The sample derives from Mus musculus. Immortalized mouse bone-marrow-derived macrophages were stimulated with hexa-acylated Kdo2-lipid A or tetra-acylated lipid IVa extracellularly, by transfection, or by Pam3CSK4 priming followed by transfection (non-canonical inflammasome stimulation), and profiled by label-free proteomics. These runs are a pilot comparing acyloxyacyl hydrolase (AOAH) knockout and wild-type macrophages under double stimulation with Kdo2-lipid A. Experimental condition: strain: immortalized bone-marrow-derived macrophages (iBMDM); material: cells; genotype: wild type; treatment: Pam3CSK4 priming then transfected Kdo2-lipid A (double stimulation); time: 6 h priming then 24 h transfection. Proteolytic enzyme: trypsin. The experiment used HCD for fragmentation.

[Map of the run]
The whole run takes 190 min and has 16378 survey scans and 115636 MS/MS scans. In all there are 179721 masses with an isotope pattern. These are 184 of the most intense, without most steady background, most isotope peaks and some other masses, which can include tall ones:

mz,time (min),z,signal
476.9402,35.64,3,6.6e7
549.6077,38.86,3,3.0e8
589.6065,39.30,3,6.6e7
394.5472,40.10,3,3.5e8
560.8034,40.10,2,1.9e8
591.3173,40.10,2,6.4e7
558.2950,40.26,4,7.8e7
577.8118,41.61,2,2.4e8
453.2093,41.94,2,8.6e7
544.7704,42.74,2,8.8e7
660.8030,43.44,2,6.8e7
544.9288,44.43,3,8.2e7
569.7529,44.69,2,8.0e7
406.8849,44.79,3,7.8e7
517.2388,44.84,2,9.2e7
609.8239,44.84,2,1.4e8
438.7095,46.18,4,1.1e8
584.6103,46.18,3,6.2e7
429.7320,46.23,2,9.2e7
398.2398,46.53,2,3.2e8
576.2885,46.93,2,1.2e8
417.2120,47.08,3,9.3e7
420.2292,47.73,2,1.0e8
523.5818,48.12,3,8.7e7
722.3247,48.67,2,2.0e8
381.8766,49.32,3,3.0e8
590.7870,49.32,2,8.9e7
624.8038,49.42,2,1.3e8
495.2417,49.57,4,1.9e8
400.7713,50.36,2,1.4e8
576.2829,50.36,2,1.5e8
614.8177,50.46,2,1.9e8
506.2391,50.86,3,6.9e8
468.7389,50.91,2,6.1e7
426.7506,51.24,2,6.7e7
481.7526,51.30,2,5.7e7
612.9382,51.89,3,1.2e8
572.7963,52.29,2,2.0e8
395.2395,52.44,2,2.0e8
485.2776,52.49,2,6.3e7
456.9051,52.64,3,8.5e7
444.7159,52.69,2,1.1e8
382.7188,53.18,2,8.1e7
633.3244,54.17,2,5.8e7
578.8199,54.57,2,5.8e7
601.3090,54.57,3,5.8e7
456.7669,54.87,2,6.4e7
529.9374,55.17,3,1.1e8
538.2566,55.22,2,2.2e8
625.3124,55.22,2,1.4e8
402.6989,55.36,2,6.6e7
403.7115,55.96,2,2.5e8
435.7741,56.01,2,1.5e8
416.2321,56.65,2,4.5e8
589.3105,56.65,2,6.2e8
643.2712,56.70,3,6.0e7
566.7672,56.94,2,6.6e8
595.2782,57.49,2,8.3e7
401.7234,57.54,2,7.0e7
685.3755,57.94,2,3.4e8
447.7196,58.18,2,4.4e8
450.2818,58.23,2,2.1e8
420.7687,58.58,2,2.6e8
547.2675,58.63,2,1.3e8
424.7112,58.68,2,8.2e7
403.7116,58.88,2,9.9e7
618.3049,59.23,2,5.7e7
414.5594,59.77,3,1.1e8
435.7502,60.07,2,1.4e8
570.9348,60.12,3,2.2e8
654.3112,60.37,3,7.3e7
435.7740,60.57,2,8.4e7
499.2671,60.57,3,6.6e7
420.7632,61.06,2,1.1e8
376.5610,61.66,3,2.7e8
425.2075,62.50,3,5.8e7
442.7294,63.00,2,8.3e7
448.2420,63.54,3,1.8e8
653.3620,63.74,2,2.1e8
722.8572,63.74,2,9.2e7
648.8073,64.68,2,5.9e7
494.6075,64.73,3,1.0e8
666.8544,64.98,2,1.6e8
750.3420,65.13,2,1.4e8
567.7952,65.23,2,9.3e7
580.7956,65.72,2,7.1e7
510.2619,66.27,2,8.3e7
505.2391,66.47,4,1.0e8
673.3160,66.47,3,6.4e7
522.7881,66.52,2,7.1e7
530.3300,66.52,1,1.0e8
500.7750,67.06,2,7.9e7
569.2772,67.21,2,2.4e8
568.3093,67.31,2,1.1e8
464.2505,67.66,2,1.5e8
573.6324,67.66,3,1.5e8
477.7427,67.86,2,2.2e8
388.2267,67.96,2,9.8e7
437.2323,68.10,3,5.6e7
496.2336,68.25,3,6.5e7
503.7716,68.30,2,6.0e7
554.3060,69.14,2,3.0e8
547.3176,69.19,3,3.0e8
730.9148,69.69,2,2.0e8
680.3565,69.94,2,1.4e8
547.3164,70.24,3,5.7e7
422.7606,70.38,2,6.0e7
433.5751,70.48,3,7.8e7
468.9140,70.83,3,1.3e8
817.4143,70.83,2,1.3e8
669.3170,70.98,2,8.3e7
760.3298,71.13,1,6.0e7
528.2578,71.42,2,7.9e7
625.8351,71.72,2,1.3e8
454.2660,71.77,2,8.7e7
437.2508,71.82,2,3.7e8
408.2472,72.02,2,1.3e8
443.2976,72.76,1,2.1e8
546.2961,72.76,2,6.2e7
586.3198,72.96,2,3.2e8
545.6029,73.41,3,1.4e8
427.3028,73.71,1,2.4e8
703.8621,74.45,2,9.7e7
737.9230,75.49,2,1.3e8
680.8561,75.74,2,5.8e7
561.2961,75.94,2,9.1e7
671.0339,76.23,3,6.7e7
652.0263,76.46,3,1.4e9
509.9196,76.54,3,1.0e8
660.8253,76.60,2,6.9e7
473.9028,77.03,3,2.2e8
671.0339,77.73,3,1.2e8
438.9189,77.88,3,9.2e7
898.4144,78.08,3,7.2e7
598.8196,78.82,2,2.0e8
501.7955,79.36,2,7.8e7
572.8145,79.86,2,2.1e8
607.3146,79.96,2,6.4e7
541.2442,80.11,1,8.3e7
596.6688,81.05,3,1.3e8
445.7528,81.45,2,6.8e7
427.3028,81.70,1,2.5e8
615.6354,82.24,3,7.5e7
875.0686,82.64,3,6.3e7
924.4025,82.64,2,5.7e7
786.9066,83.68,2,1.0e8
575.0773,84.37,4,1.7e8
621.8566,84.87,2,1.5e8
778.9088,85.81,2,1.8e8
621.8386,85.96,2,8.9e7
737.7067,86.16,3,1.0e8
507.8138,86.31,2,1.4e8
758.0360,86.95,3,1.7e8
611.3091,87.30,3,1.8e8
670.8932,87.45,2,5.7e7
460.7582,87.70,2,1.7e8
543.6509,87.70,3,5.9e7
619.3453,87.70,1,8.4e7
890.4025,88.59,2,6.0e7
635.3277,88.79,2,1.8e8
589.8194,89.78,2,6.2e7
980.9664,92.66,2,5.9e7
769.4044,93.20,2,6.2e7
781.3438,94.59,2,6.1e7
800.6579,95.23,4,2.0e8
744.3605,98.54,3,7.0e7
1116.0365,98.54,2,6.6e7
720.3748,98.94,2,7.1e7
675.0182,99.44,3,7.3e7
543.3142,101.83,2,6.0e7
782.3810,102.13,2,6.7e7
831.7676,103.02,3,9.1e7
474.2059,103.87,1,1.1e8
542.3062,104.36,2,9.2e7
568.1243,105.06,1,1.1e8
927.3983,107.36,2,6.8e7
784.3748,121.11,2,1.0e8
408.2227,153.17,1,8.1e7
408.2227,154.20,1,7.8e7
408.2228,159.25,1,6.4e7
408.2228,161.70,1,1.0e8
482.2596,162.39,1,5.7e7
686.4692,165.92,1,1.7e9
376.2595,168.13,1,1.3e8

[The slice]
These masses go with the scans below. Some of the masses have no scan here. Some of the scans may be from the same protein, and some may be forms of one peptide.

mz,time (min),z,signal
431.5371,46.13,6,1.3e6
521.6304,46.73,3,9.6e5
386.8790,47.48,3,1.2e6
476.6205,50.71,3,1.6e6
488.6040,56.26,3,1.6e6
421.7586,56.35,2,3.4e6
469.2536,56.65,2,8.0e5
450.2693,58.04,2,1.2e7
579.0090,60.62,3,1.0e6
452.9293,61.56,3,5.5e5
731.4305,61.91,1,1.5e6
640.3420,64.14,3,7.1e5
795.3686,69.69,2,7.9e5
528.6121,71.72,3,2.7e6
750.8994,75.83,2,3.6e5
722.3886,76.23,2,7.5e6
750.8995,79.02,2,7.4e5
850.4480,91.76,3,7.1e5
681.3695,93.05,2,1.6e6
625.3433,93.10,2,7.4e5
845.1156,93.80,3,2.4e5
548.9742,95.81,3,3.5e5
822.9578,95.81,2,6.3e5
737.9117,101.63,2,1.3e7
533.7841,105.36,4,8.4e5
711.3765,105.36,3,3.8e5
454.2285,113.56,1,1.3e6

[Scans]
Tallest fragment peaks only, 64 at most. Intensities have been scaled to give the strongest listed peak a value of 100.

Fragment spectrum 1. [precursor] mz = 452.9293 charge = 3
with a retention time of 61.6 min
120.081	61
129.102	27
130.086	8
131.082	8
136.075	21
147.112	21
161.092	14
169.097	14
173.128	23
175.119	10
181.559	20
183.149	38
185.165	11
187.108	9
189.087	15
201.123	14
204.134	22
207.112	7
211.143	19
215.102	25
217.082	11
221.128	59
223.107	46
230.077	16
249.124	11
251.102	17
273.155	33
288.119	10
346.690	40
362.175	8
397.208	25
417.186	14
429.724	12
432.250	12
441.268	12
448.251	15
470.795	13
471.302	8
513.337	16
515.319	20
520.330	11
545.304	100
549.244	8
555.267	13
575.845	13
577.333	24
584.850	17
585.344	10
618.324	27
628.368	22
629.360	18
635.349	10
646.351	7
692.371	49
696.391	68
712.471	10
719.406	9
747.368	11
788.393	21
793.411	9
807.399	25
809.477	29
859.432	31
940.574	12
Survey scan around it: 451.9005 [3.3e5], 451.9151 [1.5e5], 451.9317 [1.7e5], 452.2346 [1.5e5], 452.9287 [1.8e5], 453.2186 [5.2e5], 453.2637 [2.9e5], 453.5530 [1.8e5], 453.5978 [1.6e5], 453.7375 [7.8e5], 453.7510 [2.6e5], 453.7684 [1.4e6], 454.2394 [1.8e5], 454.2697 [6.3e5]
Best hit: unidentified

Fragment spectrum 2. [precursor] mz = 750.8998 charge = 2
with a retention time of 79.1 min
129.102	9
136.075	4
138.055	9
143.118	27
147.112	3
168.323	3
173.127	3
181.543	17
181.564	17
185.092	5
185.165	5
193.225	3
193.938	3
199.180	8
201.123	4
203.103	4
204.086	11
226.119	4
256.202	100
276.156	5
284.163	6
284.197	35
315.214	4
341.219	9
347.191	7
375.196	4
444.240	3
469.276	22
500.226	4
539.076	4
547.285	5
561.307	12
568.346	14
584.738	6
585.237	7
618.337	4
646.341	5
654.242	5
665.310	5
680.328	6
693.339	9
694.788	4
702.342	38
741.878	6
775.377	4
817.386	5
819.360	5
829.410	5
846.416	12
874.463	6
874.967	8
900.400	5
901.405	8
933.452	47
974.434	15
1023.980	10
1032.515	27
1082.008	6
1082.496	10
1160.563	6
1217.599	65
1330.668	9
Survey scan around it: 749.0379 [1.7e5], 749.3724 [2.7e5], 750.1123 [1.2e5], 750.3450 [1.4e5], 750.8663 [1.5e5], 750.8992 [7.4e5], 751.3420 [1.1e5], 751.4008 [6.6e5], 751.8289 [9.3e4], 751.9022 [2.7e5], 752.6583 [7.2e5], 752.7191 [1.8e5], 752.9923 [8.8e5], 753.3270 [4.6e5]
Best hit: (+57.02)-LLGQVSAEDLAAEK 80%
Protein: Biliverdin reductase A (Blvra, Q9CY64), if the peptide is right
Ions assigned: {"129.102": "y1-H2O", "143.118": "a1", "147.112": "y1", "256.202": "a2", "276.156": "y2", "284.197": "b2", "341.219": "b3", "347.191": "y3", "469.276": "b4", "568.346": "b5", "646.341": "y6", "775.377": "y7", "846.416": "y8", "933.452": "y9", "1032.515": "y10", "1160.563": "y11", "1217.599": "y12", "1330.668": "y13"}

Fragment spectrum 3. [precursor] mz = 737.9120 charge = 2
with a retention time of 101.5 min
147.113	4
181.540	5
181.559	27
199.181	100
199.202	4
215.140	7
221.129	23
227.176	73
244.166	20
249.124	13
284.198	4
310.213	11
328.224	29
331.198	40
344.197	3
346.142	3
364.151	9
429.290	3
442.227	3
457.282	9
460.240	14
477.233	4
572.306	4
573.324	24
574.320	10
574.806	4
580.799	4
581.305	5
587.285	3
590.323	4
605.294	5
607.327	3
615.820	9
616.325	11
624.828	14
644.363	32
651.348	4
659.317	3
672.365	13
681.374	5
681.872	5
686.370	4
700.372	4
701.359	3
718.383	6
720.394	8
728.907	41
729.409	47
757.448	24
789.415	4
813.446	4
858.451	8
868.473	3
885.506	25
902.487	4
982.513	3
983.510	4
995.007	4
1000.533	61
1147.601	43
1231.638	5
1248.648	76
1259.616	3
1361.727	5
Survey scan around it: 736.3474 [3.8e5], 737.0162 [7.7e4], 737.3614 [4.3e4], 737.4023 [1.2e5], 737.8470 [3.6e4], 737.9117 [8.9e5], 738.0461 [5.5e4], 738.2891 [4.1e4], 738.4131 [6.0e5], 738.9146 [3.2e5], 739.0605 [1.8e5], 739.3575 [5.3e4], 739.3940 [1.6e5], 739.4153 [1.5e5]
Best hit: ILTFDQLALESPK 99%
Protein: Large ribosomal subunit protein eL18 (Rpl18, P35980)
Ions assigned: {"147.113": "y1", "199.181": "a2", "215.140": "internal LT", "221.129": "internal TF-CO", "227.176": "b2", "244.166": "y2", "249.124": "internal TF", "310.213": "b3-H2O", "328.224": "b3", "331.198": "y3", "346.142": "internal TFD-H2O", "364.151": "internal TFD", "442.227": "y4-H2O", "457.282": "b4-H2O", "460.240": "y4", "477.233": "internal LTFD", "572.306": "b5-H2O", "573.324": "y5", "590.323": "b5", "615.820": "y11-H2O++", "616.325": "y11-H2O++ isotope", "624.828": "y11++", "644.363": "y6", "672.365": "y12-H2O++", "681.374": "y12++", "681.872": "y12++ isotope", "700.372": "b6-H2O", "718.383": "b6", "728.907": "parent-H2O++", "729.409": "parent-H2O++ isotope", "757.448": "y7", "813.446": "b7-H2O", "868.473": "y8-NH3", "885.506": "y8", "982.513": "y9-H2O", "983.510": "y9-NH3", "1000.533": "y9", "1147.601": "y10", "1248.648": "y11", "1361.727": "y12"}

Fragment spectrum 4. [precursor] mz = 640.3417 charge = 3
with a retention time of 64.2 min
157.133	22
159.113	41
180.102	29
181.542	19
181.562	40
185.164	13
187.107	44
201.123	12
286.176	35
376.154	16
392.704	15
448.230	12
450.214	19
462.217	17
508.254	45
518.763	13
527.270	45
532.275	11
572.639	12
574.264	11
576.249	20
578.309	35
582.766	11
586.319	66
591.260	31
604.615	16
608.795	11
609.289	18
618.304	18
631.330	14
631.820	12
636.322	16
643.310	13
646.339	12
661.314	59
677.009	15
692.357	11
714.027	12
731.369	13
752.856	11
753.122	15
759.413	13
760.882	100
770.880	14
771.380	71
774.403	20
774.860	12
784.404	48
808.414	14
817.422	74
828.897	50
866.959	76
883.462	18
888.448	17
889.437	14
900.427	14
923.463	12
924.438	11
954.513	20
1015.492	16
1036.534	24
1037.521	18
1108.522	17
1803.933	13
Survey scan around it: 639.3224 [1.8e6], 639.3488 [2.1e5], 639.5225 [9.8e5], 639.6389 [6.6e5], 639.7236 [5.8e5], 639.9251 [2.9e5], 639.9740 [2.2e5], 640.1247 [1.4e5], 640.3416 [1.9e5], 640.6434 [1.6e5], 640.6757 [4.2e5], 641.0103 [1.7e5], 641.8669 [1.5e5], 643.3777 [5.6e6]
Best hit: SVVLGGDHSLAVGSISGHAR 90%
Protein: Arginase-1 (Arg1, Q61176)
Ions assigned: {"159.113": "a2", "187.107": "b2", "286.176": "b3", "392.704": "y8++", "527.270": "y5", "578.309": "y18+++", "631.330": "b14-H2O++", "646.339": "y13++", "760.882": "y16++", "784.404": "y8", "808.414": "y17-H2O++", "817.422": "y17++", "866.959": "y18++", "883.462": "y9", "954.513": "y10", "1036.534": "b11"}

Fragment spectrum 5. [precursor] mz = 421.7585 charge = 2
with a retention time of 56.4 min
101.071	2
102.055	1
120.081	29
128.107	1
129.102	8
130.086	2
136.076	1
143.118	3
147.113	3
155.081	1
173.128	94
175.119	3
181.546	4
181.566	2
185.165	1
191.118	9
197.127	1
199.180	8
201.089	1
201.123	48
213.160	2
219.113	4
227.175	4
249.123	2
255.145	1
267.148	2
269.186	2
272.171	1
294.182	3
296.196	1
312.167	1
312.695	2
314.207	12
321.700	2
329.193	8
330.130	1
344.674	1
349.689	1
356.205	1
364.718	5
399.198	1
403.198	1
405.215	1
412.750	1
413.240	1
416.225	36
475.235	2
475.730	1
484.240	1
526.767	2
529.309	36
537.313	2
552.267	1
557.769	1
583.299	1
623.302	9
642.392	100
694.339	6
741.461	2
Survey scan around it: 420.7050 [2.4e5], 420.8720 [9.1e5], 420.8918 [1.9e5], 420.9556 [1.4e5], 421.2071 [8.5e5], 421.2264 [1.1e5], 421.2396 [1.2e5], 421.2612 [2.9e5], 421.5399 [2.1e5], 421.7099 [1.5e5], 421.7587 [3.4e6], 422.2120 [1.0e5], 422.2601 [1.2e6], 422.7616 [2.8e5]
Best hit: TVLLSGPR 99%
Protein: Large ribosomal subunit protein eL18 (Rpl18, P35980)
Ions assigned: {"155.081": "internal GP", "173.128": "a2", "175.119": "y1", "185.165": "internal VL-CO", "199.180": "internal LL-CO", "201.123": "b2", "213.160": "internal VL", "227.175": "internal LL", "255.145": "y2-NH3", "272.171": "y2", "296.196": "b3-H2O", "312.167": "y3-NH3", "312.695": "y6-H2O++", "314.207": "b3", "321.700": "y6++", "329.193": "y3", "399.198": "y4-NH3", "412.750": "parent-H2O++", "413.240": "parent-NH3++", "416.225": "y4", "529.309": "y5", "642.392": "y6", "741.461": "y7"}

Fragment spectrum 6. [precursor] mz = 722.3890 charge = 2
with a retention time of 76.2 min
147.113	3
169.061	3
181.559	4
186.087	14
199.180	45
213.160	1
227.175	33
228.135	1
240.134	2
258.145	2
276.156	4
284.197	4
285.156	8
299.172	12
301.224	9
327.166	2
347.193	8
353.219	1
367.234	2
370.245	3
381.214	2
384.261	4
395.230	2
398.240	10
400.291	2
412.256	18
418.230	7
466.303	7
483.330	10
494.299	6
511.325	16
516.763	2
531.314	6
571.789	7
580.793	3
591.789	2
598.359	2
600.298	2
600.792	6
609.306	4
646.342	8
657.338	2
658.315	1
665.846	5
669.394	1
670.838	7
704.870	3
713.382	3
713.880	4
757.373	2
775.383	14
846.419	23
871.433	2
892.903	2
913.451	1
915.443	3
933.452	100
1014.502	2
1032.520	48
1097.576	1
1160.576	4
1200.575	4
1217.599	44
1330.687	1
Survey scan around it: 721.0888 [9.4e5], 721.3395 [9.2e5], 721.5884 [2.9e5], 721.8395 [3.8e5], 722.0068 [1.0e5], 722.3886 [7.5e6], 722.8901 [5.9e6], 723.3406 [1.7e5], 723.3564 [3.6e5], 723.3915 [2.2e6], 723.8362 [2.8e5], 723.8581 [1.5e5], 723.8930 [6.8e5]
Best hit: LLGQVSAEDLAAEK 99%
Protein: Biliverdin reductase A (Blvra, Q9CY64)
Ions assigned: {"147.113": "y1", "186.087": "internal GQ", "199.180": "a2", "227.175": "b2", "228.135": "internal QV", "258.145": "y2-H2O", "276.156": "y2", "284.197": "b3", "285.156": "internal GQV", "299.172": "internal LGQ", "347.193": "y3", "384.261": "a4", "395.230": "b4-NH3", "398.240": "internal LGQV", "412.256": "b4", "418.230": "y4", "483.330": "a5", "494.299": "b5-NH3", "511.325": "b5", "516.763": "y10++", "531.314": "y5", "571.789": "y11-H2O++", "580.793": "y11++", "598.359": "b6", "600.298": "y12-H2O++", "600.792": "y12-NH3++", "609.306": "y12++", "646.342": "y6", "657.338": "y13-NH3++", "665.846": "y13++", "669.394": "b7", "713.382": "parent-H2O++", "713.880": "parent-NH3++", "757.373": "y7-H2O", "775.383": "y7", "846.419": "y8", "915.443": "y9-H2O", "933.452": "y9", "1014.502": "y10-H2O", "1032.520": "y10", "1097.576": "b11", "1160.576": "y11", "1200.575": "y12-NH3", "1217.599": "y12", "1330.687": "y13"}

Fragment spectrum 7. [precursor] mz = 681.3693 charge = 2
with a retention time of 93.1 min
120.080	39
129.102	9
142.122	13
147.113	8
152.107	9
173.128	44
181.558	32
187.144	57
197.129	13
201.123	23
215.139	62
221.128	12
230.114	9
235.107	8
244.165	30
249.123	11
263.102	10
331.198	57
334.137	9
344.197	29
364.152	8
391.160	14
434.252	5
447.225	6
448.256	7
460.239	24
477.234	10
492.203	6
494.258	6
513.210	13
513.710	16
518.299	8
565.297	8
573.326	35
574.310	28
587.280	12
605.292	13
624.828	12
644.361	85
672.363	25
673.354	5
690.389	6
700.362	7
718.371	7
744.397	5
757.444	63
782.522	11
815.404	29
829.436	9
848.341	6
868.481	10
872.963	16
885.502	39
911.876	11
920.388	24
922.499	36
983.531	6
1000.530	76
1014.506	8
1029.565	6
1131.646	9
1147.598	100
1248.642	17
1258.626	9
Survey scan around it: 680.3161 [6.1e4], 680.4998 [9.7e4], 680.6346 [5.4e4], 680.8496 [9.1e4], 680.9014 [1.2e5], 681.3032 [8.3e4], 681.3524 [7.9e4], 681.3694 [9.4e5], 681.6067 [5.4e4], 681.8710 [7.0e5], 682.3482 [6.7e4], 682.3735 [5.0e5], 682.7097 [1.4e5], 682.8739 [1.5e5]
Relative to scan 3, this peptide measures about 113.09 Da lighter. The peaks in common include scan 3's y5, y6, y7, y8, y9, y10, y11 and y11++. Moved by the same mass: that scan's b3 to 215.139 (b2 here), b5 to 477.234 (b4 here), b6 to 605.292 (b5 here).
Best hit: LTFDQLALESPK 99%
Protein: Large ribosomal subunit protein eL18 (Rpl18, P35980)
Ions assigned: {"120.080": "Imm-F", "129.102": "y1-H2O", "147.113": "y1", "187.144": "a2", "197.129": "b2-H2O", "215.139": "b2", "221.128": "internal TF-CO", "235.107": "internal FD-CO", "244.165": "y2", "249.123": "internal TF", "263.102": "internal FD", "331.198": "y3", "344.197": "b3-H2O", "364.152": "internal TFD", "391.160": "internal FDQ", "434.252": "y8-H2O++", "460.239": "y4", "477.234": "b4", "565.297": "y10-H2O++", "573.326": "y5", "587.280": "b5-H2O", "605.292": "b5", "624.828": "y11++", "644.361": "y6", "672.363": "parent-H2O++", "700.362": "b6-H2O", "718.371": "b6", "757.444": "y7", "868.481": "y8-NH3", "885.502": "y8", "1000.530": "y9", "1014.506": "b9-NH3", "1147.598": "y10", "1248.642": "y11"}

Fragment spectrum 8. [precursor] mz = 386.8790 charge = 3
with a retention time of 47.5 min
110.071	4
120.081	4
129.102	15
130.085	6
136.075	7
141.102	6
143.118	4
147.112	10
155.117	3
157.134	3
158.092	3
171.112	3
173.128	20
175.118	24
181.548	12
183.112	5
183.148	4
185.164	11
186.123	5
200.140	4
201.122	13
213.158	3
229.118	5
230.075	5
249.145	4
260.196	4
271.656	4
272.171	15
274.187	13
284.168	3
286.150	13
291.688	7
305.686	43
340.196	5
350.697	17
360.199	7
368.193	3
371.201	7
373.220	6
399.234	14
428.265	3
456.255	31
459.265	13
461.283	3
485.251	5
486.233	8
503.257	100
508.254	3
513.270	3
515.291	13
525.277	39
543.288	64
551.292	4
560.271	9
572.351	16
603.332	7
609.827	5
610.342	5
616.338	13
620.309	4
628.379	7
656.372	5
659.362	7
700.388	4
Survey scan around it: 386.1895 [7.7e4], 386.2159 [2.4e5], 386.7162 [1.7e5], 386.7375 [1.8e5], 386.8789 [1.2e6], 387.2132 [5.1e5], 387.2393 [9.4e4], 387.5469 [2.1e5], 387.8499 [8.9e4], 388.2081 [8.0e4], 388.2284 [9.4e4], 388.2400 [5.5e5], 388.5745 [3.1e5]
Best hit: RELGSLDNVR 99%
Protein: Biliverdin reductase A (Blvra, Q9CY64)
Ions assigned: {"143.118": "internal LG-CO", "158.092": "y1-NH3", "171.112": "internal LG", "173.128": "internal SL-CO", "175.118": "y1", "183.112": "internal SL-H2O", "201.122": "internal SL", "229.118": "internal LD", "230.075": "internal DN", "274.187": "y2", "286.150": "b2", "371.201": "y3-NH3", "399.234": "b3", "456.255": "b4", "485.251": "y4-H2O", "486.233": "y4-NH3", "503.257": "y4", "515.291": "a5", "525.277": "b5-H2O", "543.288": "b5", "616.338": "y5", "628.379": "a6", "656.372": "b6"}

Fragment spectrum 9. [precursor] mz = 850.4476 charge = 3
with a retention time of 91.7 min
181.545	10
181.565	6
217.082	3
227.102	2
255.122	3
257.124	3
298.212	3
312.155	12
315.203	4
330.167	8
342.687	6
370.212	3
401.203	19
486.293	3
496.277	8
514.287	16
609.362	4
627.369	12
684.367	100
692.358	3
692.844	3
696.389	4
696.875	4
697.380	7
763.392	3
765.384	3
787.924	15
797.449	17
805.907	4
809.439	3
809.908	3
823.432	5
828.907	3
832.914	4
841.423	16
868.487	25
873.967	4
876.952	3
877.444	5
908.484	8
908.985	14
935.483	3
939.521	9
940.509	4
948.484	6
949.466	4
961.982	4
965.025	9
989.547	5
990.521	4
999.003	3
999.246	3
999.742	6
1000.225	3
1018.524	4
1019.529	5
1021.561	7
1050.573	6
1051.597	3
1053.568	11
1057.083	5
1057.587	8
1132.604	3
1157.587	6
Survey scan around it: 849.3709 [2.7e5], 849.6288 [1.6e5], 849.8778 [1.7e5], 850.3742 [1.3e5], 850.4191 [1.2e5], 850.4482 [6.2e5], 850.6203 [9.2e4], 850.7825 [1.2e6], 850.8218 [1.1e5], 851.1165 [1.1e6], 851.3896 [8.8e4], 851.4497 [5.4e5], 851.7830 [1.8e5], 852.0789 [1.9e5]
Best hit: DTIALLC(+57.02)KP(+15.99)EPELNAAIPSANPAK 70%
Protein: Programmed cell death 6-interacting protein (Pdcd6ip, Q9WU78), if the peptide is right
Ions assigned: {"217.082": "b2", "227.102": "internal EP", "257.124": "internal NAA", "298.212": "internal IAL", "312.155": "b3-H2O", "315.203": "y3", "330.167": "b3", "342.687": "y7++", "401.203": "b4", "486.293": "a5", "496.277": "b5-H2O", "514.287": "b5", "609.362": "b6-H2O", "627.369": "b6", "684.367": "y7", "696.875": "y14++", "697.380": "y14++ isotope", "797.449": "y8", "805.907": "b14++", "832.914": "b15-NH3++", "841.423": "b15++", "868.487": "y9", "876.952": "b16++", "939.521": "y10", "961.982": "y18++", "1018.524": "y19++", "1053.568": "y11", "1157.587": "b10"}

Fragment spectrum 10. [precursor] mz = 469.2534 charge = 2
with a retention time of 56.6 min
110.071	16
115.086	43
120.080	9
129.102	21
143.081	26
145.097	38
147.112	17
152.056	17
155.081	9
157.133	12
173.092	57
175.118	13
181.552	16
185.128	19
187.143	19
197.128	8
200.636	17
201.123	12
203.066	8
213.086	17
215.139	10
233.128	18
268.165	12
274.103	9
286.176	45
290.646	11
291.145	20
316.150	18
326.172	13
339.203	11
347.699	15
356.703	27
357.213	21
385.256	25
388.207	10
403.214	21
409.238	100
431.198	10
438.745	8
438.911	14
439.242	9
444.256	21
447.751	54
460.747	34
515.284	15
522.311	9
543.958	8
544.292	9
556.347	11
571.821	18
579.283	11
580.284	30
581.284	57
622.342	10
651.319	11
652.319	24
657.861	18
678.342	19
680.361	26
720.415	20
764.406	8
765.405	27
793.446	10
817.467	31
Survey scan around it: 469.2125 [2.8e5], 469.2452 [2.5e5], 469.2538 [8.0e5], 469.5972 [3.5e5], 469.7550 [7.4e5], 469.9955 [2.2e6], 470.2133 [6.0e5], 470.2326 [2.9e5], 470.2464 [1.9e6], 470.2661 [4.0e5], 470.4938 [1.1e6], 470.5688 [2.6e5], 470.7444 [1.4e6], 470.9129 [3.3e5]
Best hit: TALQVYDK 70%
Protein: Ectonucleoside triphosphate diphosphohydrolase 4 (Entpd4, Q9DBT4), if the peptide is right
Ions assigned: {"129.102": "y1-H2O", "145.097": "a2", "147.112": "y1", "155.081": "b2-H2O", "173.092": "b2", "268.165": "b3-H2O", "286.176": "b3", "652.319": "y5", "765.405": "y6"}

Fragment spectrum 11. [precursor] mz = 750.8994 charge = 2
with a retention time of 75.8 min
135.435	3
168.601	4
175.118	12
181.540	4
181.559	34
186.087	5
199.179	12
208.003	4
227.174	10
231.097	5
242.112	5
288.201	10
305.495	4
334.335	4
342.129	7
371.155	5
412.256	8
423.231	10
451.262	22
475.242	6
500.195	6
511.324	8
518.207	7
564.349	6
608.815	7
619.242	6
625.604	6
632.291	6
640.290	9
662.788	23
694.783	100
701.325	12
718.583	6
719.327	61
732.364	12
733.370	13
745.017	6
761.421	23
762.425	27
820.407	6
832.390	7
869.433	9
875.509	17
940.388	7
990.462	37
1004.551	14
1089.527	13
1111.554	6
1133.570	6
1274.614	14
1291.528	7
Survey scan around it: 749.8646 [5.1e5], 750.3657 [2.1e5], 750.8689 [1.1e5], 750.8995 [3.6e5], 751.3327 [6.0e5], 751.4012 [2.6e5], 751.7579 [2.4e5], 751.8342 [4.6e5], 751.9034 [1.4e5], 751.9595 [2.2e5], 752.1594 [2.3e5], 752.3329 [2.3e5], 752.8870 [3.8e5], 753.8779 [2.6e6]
Best hit: LLGQVSAEDLAAE(+57.02)K 30%
Protein: Biliverdin reductase A (Blvra, Q9CY64), if the peptide is right
Ions assigned: {"199.179": "a2", "227.174": "b2", "412.256": "b4", "475.242": "y4", "511.324": "b5", "832.390": "y7", "990.462": "y9", "1089.527": "y10", "1274.614": "y12"}

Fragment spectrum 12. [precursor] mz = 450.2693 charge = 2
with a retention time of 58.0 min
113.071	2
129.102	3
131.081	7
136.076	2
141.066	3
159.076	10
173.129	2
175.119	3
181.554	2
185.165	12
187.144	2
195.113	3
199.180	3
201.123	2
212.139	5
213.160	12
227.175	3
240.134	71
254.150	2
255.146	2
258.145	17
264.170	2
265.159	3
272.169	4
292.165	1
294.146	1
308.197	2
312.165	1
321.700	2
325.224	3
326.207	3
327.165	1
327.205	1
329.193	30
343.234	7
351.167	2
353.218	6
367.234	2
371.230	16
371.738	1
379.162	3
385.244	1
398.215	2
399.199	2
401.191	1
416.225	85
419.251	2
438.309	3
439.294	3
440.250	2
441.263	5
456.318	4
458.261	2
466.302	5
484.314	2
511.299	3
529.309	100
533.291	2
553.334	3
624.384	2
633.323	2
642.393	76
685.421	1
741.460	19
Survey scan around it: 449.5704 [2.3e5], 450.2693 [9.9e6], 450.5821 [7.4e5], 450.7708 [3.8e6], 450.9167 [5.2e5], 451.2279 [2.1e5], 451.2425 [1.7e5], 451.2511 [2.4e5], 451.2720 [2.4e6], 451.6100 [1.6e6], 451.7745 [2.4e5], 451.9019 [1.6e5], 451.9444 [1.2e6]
Relative to scan 5, the neutral mass is about 57.02 Da heavier. The peaks in common include scan 5's y1, y2, y3, y4, y5, y6, y6++ and y7. Shifted by that mass: that scan's b2 to 258.145 (b3 here), b3 to 371.230 (b4 here).
Best hit: GTVLLSGPR 99%
Protein: Large ribosomal subunit protein eL18 (Rpl18, P35980)
Ions assigned: {"131.081": "a2", "141.066": "b2-H2O", "159.076": "b2", "173.129": "internal TV-CO", "175.119": "y1", "185.165": "internal VL-CO", "199.180": "internal LL-CO", "201.123": "internal TV", "213.160": "internal VL", "227.175": "internal LL", "240.134": "b3-H2O", "255.146": "y2-NH3", "258.145": "b3", "265.159": "y5++", "272.169": "y2", "312.165": "y3-NH3", "321.700": "y6++", "329.193": "y3", "343.234": "a4", "353.218": "b4-H2O", "371.230": "b4", "398.215": "y4-H2O", "399.199": "y4-NH3", "416.225": "y4", "441.263": "parent-H2O++", "456.318": "a5", "466.302": "b5-H2O", "484.314": "b5", "511.299": "y5-H2O", "529.309": "y5", "553.334": "b6-H2O", "624.384": "y6-H2O", "642.393": "y6", "741.460": "y7"}

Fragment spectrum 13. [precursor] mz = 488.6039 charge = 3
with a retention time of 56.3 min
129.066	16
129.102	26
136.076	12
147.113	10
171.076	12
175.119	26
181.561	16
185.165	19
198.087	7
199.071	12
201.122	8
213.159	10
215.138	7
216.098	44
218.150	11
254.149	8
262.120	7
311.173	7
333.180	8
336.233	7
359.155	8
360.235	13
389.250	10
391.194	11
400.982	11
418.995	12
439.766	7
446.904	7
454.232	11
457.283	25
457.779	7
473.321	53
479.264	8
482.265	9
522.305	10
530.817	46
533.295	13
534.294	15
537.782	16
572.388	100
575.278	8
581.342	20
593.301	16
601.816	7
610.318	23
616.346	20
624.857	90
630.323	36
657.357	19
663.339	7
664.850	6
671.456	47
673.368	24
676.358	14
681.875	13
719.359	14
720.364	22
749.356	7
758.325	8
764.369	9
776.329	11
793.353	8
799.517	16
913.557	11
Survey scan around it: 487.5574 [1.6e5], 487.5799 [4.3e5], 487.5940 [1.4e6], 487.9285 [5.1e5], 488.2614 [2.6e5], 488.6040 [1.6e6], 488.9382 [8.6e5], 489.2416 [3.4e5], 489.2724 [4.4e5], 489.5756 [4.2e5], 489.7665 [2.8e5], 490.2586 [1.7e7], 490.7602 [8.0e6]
Best hit: TNSTFNQVVLK(+57.02)R 90%
Protein: Large ribosomal subunit protein eL18 (Rpl18, P35980)
Ions assigned: {"175.119": "y1", "185.165": "internal VL-CO", "198.087": "b2-H2O", "199.071": "b2-NH3", "213.159": "internal VL", "216.098": "b2", "262.120": "internal FN", "336.233": "y5++", "360.235": "y2", "457.283": "y7++", "473.321": "y3", "522.305": "y8-NH3++", "530.817": "y8++", "572.388": "y4", "581.342": "y9++", "616.346": "y10-NH3++", "624.857": "y10++", "671.456": "y5", "673.368": "y11-NH3++", "681.875": "y11++", "776.329": "b7-NH3", "793.353": "b7", "799.517": "y6", "913.557": "y7"}

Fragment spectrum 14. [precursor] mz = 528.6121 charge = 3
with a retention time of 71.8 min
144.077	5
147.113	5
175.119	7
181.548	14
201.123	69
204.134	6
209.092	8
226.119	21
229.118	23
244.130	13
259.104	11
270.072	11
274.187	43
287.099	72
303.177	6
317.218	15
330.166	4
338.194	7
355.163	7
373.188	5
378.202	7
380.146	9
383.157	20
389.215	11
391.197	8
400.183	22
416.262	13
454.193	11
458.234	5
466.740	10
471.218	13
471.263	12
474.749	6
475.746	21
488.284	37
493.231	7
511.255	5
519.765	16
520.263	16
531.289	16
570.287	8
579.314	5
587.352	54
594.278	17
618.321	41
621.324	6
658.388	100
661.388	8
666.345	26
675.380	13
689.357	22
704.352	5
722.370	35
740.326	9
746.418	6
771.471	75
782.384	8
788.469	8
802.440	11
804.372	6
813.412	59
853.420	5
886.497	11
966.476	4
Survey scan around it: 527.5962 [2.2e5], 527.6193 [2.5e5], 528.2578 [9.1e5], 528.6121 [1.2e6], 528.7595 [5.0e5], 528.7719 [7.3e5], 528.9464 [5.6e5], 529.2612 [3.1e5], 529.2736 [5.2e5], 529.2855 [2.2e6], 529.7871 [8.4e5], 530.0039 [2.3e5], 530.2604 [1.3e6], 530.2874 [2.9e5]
Best hit: ILH(+15.99)C(+57.02)LELASDIQR 35%
Protein: Biliverdin reductase A (Blvra, Q9CY64), if the peptide is right
Ions assigned: {"175.119": "y1", "303.177": "y2", "416.262": "y3", "474.749": "b8-H2O++", "531.289": "y4", "618.321": "y5", "689.357": "y6", "782.384": "b6", "802.440": "y7"}

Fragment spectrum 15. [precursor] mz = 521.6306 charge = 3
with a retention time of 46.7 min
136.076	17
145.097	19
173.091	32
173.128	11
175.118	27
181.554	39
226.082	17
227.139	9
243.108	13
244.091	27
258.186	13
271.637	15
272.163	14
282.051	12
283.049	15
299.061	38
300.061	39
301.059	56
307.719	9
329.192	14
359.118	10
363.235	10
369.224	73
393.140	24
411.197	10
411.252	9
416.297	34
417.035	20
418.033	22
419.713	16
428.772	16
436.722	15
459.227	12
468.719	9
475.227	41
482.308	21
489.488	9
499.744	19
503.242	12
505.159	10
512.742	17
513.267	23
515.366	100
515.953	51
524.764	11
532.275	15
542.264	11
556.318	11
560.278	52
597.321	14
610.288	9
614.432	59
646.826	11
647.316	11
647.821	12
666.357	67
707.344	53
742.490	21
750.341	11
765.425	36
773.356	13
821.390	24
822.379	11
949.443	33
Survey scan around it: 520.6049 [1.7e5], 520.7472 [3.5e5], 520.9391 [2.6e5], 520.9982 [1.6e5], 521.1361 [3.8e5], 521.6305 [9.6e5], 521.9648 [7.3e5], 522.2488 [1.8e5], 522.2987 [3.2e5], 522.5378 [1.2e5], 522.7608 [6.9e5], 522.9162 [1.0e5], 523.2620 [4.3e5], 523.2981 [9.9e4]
Best hit: RTNSTFNQVVLKR 99%
Protein: Large ribosomal subunit protein eL18 (Rpl18, P35980)
Ions assigned: {"175.118": "y1", "243.108": "internal NQ", "258.186": "y4++", "271.637": "b5-H2O++", "307.719": "y5++", "363.235": "y6-NH3++", "411.197": "b7++", "416.297": "y3", "428.772": "y7++", "459.227": "b4", "475.227": "b8++", "515.366": "y4", "515.953": "parent-NH3+++", "524.764": "b9++", "542.264": "b5-H2O", "560.278": "b5", "614.432": "y5", "707.344": "b6", "742.490": "y6", "821.390": "b7", "949.443": "b8"}

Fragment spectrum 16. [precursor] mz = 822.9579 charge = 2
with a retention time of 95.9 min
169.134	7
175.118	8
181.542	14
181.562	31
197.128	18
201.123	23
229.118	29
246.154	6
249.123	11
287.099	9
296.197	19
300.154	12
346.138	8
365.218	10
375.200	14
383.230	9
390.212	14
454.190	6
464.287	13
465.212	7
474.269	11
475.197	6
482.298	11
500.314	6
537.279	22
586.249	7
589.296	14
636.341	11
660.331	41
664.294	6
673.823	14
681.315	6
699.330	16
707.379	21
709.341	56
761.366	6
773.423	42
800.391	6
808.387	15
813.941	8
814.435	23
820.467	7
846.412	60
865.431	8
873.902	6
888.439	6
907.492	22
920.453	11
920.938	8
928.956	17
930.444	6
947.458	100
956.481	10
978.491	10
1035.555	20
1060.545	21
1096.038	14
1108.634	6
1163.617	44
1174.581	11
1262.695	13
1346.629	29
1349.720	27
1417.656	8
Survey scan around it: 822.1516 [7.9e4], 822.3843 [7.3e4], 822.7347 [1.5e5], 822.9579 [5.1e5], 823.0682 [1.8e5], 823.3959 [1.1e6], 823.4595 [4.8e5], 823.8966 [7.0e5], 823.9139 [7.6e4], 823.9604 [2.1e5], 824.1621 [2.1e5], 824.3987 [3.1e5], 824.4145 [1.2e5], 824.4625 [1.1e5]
Best hit: VPVSVQQSLAVFSQR 99%
Protein: Programmed cell death 6-interacting protein (Pdcd6ip, Q9WU78)
Ions assigned: {"169.134": "a2", "175.118": "y1", "197.128": "b2", "296.197": "b3", "365.218": "b4-H2O", "383.230": "b4", "390.212": "y3", "464.287": "b5-H2O", "482.298": "b5", "537.279": "y4", "636.341": "y5", "707.379": "y6", "773.423": "y14++", "813.941": "parent-H2O++", "814.435": "parent-NH3++", "820.467": "y7", "907.492": "y8", "1035.555": "y9", "1108.634": "b11", "1163.617": "y10", "1262.695": "y11", "1349.720": "y12"}

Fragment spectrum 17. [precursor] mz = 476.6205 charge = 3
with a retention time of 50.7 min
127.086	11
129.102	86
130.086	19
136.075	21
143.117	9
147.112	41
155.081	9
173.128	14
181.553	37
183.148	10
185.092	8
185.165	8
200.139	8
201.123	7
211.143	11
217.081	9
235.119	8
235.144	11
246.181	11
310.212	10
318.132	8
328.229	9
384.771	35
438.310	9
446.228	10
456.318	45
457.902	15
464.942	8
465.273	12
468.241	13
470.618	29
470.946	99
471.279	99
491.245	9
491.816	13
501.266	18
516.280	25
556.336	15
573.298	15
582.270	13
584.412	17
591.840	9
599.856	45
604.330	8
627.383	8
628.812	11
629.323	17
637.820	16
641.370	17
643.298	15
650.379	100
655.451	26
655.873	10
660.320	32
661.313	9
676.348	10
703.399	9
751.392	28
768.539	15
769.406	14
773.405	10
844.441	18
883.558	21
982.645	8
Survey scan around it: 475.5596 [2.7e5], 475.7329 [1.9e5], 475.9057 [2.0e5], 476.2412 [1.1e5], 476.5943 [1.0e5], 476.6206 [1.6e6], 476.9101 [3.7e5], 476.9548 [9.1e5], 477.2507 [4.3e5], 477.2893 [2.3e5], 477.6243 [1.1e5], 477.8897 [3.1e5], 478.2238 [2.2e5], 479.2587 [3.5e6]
Best hit: KTSEVDLAKPLVK 99%
Protein: Programmed cell death 6-interacting protein (Pdcd6ip, Q9WU78)
Ions assigned: {"129.102": "y1-H2O", "130.086": "y1-NH3", "147.112": "y1", "183.148": "internal PL-CO", "200.139": "internal AK", "211.143": "internal PL", "217.081": "internal SE", "246.181": "y2", "310.212": "internal PLV", "318.132": "internal TSE", "328.229": "y6++", "384.771": "y7++", "438.310": "y4-H2O", "446.228": "b4", "456.318": "y4", "470.618": "parent-H2O+++", "470.946": "parent-NH3+++", "471.279": "parent-NH3+++ isotope", "491.816": "y9++", "556.336": "y10++", "584.412": "y5", "591.840": "b11++", "599.856": "y11++", "641.370": "b12++", "643.298": "b6-NH3", "650.379": "y12++", "655.451": "y6", "660.320": "b6", "768.539": "y7", "773.405": "b7", "844.441": "b8", "883.558": "y8"}

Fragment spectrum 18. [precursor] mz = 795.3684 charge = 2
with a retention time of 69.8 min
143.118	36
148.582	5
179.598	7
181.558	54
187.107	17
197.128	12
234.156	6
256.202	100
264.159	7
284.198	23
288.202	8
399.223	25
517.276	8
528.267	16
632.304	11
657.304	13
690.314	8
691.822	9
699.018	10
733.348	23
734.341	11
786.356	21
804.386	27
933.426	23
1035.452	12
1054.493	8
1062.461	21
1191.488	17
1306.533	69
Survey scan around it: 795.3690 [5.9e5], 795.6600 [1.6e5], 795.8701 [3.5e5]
Best hit: (+57.02)-LLDEEEATDNDLR 75%
Protein: Programmed cell death 6-interacting protein (Pdcd6ip, Q9WU78), if the peptide is right
Ions assigned: {"143.118": "a1", "256.202": "a2", "284.198": "b2", "288.202": "y2", "399.223": "b3", "517.276": "y4", "528.267": "b4", "632.304": "y5", "657.304": "b5", "733.348": "y6", "786.356": "b6", "804.386": "y7", "933.426": "y8", "1062.461": "y9", "1306.533": "y11"}

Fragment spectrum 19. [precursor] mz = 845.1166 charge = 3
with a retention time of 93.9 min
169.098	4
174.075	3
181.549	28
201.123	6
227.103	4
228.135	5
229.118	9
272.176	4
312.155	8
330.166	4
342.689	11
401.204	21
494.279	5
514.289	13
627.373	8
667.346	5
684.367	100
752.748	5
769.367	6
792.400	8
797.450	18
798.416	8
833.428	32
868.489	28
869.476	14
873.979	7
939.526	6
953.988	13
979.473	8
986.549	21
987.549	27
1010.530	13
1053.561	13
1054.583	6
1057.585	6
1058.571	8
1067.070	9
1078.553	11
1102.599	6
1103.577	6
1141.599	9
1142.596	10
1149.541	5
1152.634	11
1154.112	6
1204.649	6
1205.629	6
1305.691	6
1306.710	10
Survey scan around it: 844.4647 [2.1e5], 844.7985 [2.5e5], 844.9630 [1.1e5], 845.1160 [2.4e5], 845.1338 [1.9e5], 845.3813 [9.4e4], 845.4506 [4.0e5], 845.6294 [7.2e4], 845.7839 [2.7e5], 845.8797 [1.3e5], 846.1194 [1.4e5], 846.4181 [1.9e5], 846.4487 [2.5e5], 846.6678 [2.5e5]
Best hit: DTIALLC(+57.02)KPEPELNAAIPSANPAK 90%
Protein: Programmed cell death 6-interacting protein (Pdcd6ip, Q9WU78)
Ions assigned: {"169.098": "internal PA", "201.123": "y2-NH3", "227.103": "internal PE", "228.135": "internal LN", "312.155": "b3-H2O", "330.166": "b3", "342.689": "y7++", "401.204": "b4", "514.289": "b5", "627.373": "b6", "667.346": "y7-NH3", "684.367": "y7", "797.450": "y8", "833.428": "b15++", "868.489": "y9", "873.979": "y17++", "939.526": "y10", "953.988": "y18++", "1010.530": "y19++", "1053.561": "y11", "1058.571": "y20-NH3++", "1067.070": "y20++", "1102.599": "y21++", "1141.599": "b10", "1142.596": "b10 isotope"}

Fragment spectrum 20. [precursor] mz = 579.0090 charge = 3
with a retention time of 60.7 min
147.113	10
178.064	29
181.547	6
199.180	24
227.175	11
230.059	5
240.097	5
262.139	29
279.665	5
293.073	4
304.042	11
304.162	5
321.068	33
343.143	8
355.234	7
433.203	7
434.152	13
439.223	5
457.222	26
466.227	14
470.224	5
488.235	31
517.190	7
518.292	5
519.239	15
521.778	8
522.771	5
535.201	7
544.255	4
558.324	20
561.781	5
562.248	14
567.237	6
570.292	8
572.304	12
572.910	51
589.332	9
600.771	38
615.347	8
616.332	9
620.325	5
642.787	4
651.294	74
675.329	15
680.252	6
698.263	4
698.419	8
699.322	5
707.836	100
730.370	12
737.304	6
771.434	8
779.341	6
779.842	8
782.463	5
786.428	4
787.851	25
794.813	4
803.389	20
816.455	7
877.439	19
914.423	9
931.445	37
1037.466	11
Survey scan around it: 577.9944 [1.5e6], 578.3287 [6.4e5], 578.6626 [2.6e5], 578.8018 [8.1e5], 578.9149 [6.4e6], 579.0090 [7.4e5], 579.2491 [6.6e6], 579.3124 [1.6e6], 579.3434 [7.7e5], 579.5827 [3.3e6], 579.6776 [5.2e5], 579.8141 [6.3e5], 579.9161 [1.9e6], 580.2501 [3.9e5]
Best hit: unidentified

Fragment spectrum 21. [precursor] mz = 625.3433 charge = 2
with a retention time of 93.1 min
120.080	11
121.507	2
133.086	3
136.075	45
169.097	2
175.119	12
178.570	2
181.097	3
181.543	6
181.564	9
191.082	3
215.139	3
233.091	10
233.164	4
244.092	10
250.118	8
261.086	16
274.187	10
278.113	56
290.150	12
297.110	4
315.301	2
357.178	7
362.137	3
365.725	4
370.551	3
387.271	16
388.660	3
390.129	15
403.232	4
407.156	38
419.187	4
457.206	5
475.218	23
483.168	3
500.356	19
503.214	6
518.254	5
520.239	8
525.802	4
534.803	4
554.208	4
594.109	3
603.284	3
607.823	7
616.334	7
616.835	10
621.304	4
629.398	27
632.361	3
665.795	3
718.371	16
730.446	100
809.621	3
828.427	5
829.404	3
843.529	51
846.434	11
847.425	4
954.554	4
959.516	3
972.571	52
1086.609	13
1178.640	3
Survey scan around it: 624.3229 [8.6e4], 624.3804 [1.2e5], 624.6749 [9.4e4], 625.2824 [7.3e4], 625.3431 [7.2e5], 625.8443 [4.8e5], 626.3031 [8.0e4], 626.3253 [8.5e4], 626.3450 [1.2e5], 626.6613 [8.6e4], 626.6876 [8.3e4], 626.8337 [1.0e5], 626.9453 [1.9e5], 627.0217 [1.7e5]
Best hit: YNELTEILVR 99%
Protein: Programmed cell death 6-interacting protein (Pdcd6ip, Q9WU78)
Ions assigned: {"136.075": "Imm-Y", "175.119": "y1", "215.139": "internal LT", "244.092": "internal NE", "250.118": "a2", "261.086": "b2-NH3", "274.187": "y2", "278.113": "b2", "357.178": "internal NEL", "365.725": "y6++", "387.271": "y3", "390.129": "b3-NH3", "407.156": "b3", "500.356": "y4", "503.214": "b4-NH3", "520.239": "b4", "534.803": "y9-H2O++", "616.334": "parent-H2O++", "616.835": "parent-NH3++", "629.398": "y5", "730.446": "y6", "843.529": "y7", "954.554": "y8-H2O", "972.571": "y8", "1086.609": "y9"}

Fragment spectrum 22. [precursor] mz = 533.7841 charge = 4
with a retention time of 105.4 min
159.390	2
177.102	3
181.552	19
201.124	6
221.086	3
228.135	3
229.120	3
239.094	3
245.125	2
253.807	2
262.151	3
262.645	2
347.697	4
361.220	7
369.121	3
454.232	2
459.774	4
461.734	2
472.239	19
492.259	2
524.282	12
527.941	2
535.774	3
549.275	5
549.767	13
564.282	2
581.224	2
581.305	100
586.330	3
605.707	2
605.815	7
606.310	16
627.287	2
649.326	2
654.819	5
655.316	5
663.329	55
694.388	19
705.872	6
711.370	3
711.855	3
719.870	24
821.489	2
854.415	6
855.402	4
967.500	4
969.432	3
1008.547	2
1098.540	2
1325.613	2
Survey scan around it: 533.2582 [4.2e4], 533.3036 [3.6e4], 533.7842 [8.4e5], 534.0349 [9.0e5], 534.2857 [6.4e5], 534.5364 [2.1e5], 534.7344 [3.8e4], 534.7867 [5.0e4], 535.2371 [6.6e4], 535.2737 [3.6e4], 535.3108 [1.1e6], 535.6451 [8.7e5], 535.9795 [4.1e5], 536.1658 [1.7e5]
Best hit: DLKDPHSSAFLNLIGYVSR 99%
Protein: Biliverdin reductase A (Blvra, Q9CY64)
Ions assigned: {"201.124": "a2", "228.135": "internal LN", "229.120": "b2", "245.125": "y2-NH3", "262.151": "y2", "262.645": "y4++", "347.697": "y6++", "361.220": "y3", "454.232": "b4-H2O", "472.239": "b4", "524.282": "y4", "549.767": "b10++", "564.282": "y5-NH3", "581.305": "y5", "606.310": "b11++", "627.287": "internal PHSSAF", "654.819": "b12-NH3++", "655.316": "b12-NH3++ isotope", "663.329": "b12++", "694.388": "y6", "719.870": "b13++"}

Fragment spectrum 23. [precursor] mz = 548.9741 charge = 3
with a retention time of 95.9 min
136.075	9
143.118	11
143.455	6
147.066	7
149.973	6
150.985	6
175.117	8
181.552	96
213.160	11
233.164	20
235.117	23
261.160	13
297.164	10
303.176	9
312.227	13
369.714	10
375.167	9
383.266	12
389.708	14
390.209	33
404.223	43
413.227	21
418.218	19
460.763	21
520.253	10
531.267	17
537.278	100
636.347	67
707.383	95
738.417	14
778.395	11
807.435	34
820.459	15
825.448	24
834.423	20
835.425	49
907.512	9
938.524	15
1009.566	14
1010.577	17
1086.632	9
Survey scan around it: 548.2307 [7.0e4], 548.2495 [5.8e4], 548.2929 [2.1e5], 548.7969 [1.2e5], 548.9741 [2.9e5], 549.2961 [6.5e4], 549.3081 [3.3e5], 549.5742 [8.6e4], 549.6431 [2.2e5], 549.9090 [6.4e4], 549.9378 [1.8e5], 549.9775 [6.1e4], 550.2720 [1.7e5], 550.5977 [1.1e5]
The same neutral mass as scan 16, in a different charge state and at about the same time. The peaks in common include scan 16's y1, y3, y4, y5, y6, y7 and y8.
Best hit: VPVSVQQSLAVFSQR 99%
Protein: Programmed cell death 6-interacting protein (Pdcd6ip, Q9WU78)
Ions assigned: {"175.117": "y1", "303.176": "y2", "390.209": "y3", "520.253": "y4-NH3", "537.278": "y4", "636.347": "y5", "707.383": "y6", "738.417": "b7", "807.435": "b8-H2O", "820.459": "y7", "825.448": "b8", "907.512": "y8", "938.524": "b9", "1009.566": "b10", "1010.577": "b10 isotope"}

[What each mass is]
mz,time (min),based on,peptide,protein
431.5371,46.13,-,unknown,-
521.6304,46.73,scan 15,RTNSTFNQVVLKR,Rpl18
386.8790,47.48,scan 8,RELGSLDNVR,Blvra
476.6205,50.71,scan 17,KTSEVDLAKPLVK,Pdcd6ip
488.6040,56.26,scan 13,TNSTFNQVVLK(+57.02)R,Rpl18
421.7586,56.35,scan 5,TVLLSGPR,Rpl18
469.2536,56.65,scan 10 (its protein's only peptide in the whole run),TALQVYDK (uncertain),"Entpd4, if the peptide is right (rests on one peptide)"
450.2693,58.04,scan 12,GTVLLSGPR,Rpl18
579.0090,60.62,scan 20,unknown,-
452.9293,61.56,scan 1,unknown,-
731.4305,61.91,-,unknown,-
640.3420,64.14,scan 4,SVVLGGDHSLAVGSISGHAR,Arg1
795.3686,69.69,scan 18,(+57.02)-LLDEEEATDNDLR (uncertain),"Pdcd6ip, if the peptide is right"
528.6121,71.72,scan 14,ILH(+15.99)C(+57.02)LELASDIQR (only a guess),"Blvra, if the peptide is right"
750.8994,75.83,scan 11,LLGQVSAEDLAAE(+57.02)K (only a guess),"Blvra, if the peptide is right"
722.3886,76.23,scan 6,LLGQVSAEDLAAEK,Blvra
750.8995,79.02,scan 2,(+57.02)-LLGQVSAEDLAAEK (uncertain),"Blvra, if the peptide is right"
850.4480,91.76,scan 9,DTIALLC(+57.02)KP(+15.99)EPELNAAIPSANPAK (uncertain),"Pdcd6ip, if the peptide is right"
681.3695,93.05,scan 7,LTFDQLALESPK,Rpl18
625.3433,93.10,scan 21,YNELTEILVR,Pdcd6ip
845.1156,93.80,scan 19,DTIALLC(+57.02)KPEPELNAAIPSANPAK,Pdcd6ip
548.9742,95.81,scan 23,VPVSVQQSLAVFSQR,Pdcd6ip
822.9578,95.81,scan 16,VPVSVQQSLAVFSQR,Pdcd6ip
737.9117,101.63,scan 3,ILTFDQLALESPK,Rpl18
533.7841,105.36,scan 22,DLKDPHSSAFLNLIGYVSR,Blvra
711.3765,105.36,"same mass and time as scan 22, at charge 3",DLKDPHSSAFLNLIGYVSR,Blvra
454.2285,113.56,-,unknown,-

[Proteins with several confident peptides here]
- Scans 3, 5, 7, 12, 13 and 15: 6 peptides of Large ribosomal subunit protein eL18 (Rpl18, P35980). These scans cover residues 38-50, 120-132 and 135-143 of its 188 residues.
- Scans 6, 8 and 22: 3 peptides of Biliverdin reductase A (Blvra, Q9CY64). These scans cover residues 26-54 and 261-274 of its 295 residues. Scans 2, 11 and 14 may belong here too.
- Scans 16, 17, 19, 21 and 23: 4 peptides of Programmed cell death 6-interacting protein (Pdcd6ip, Q9WU78). These scans cover residues 11-23, 359-373, 518-541 and 677-686 of its 869 residues. Scans 9 and 18 may belong here too.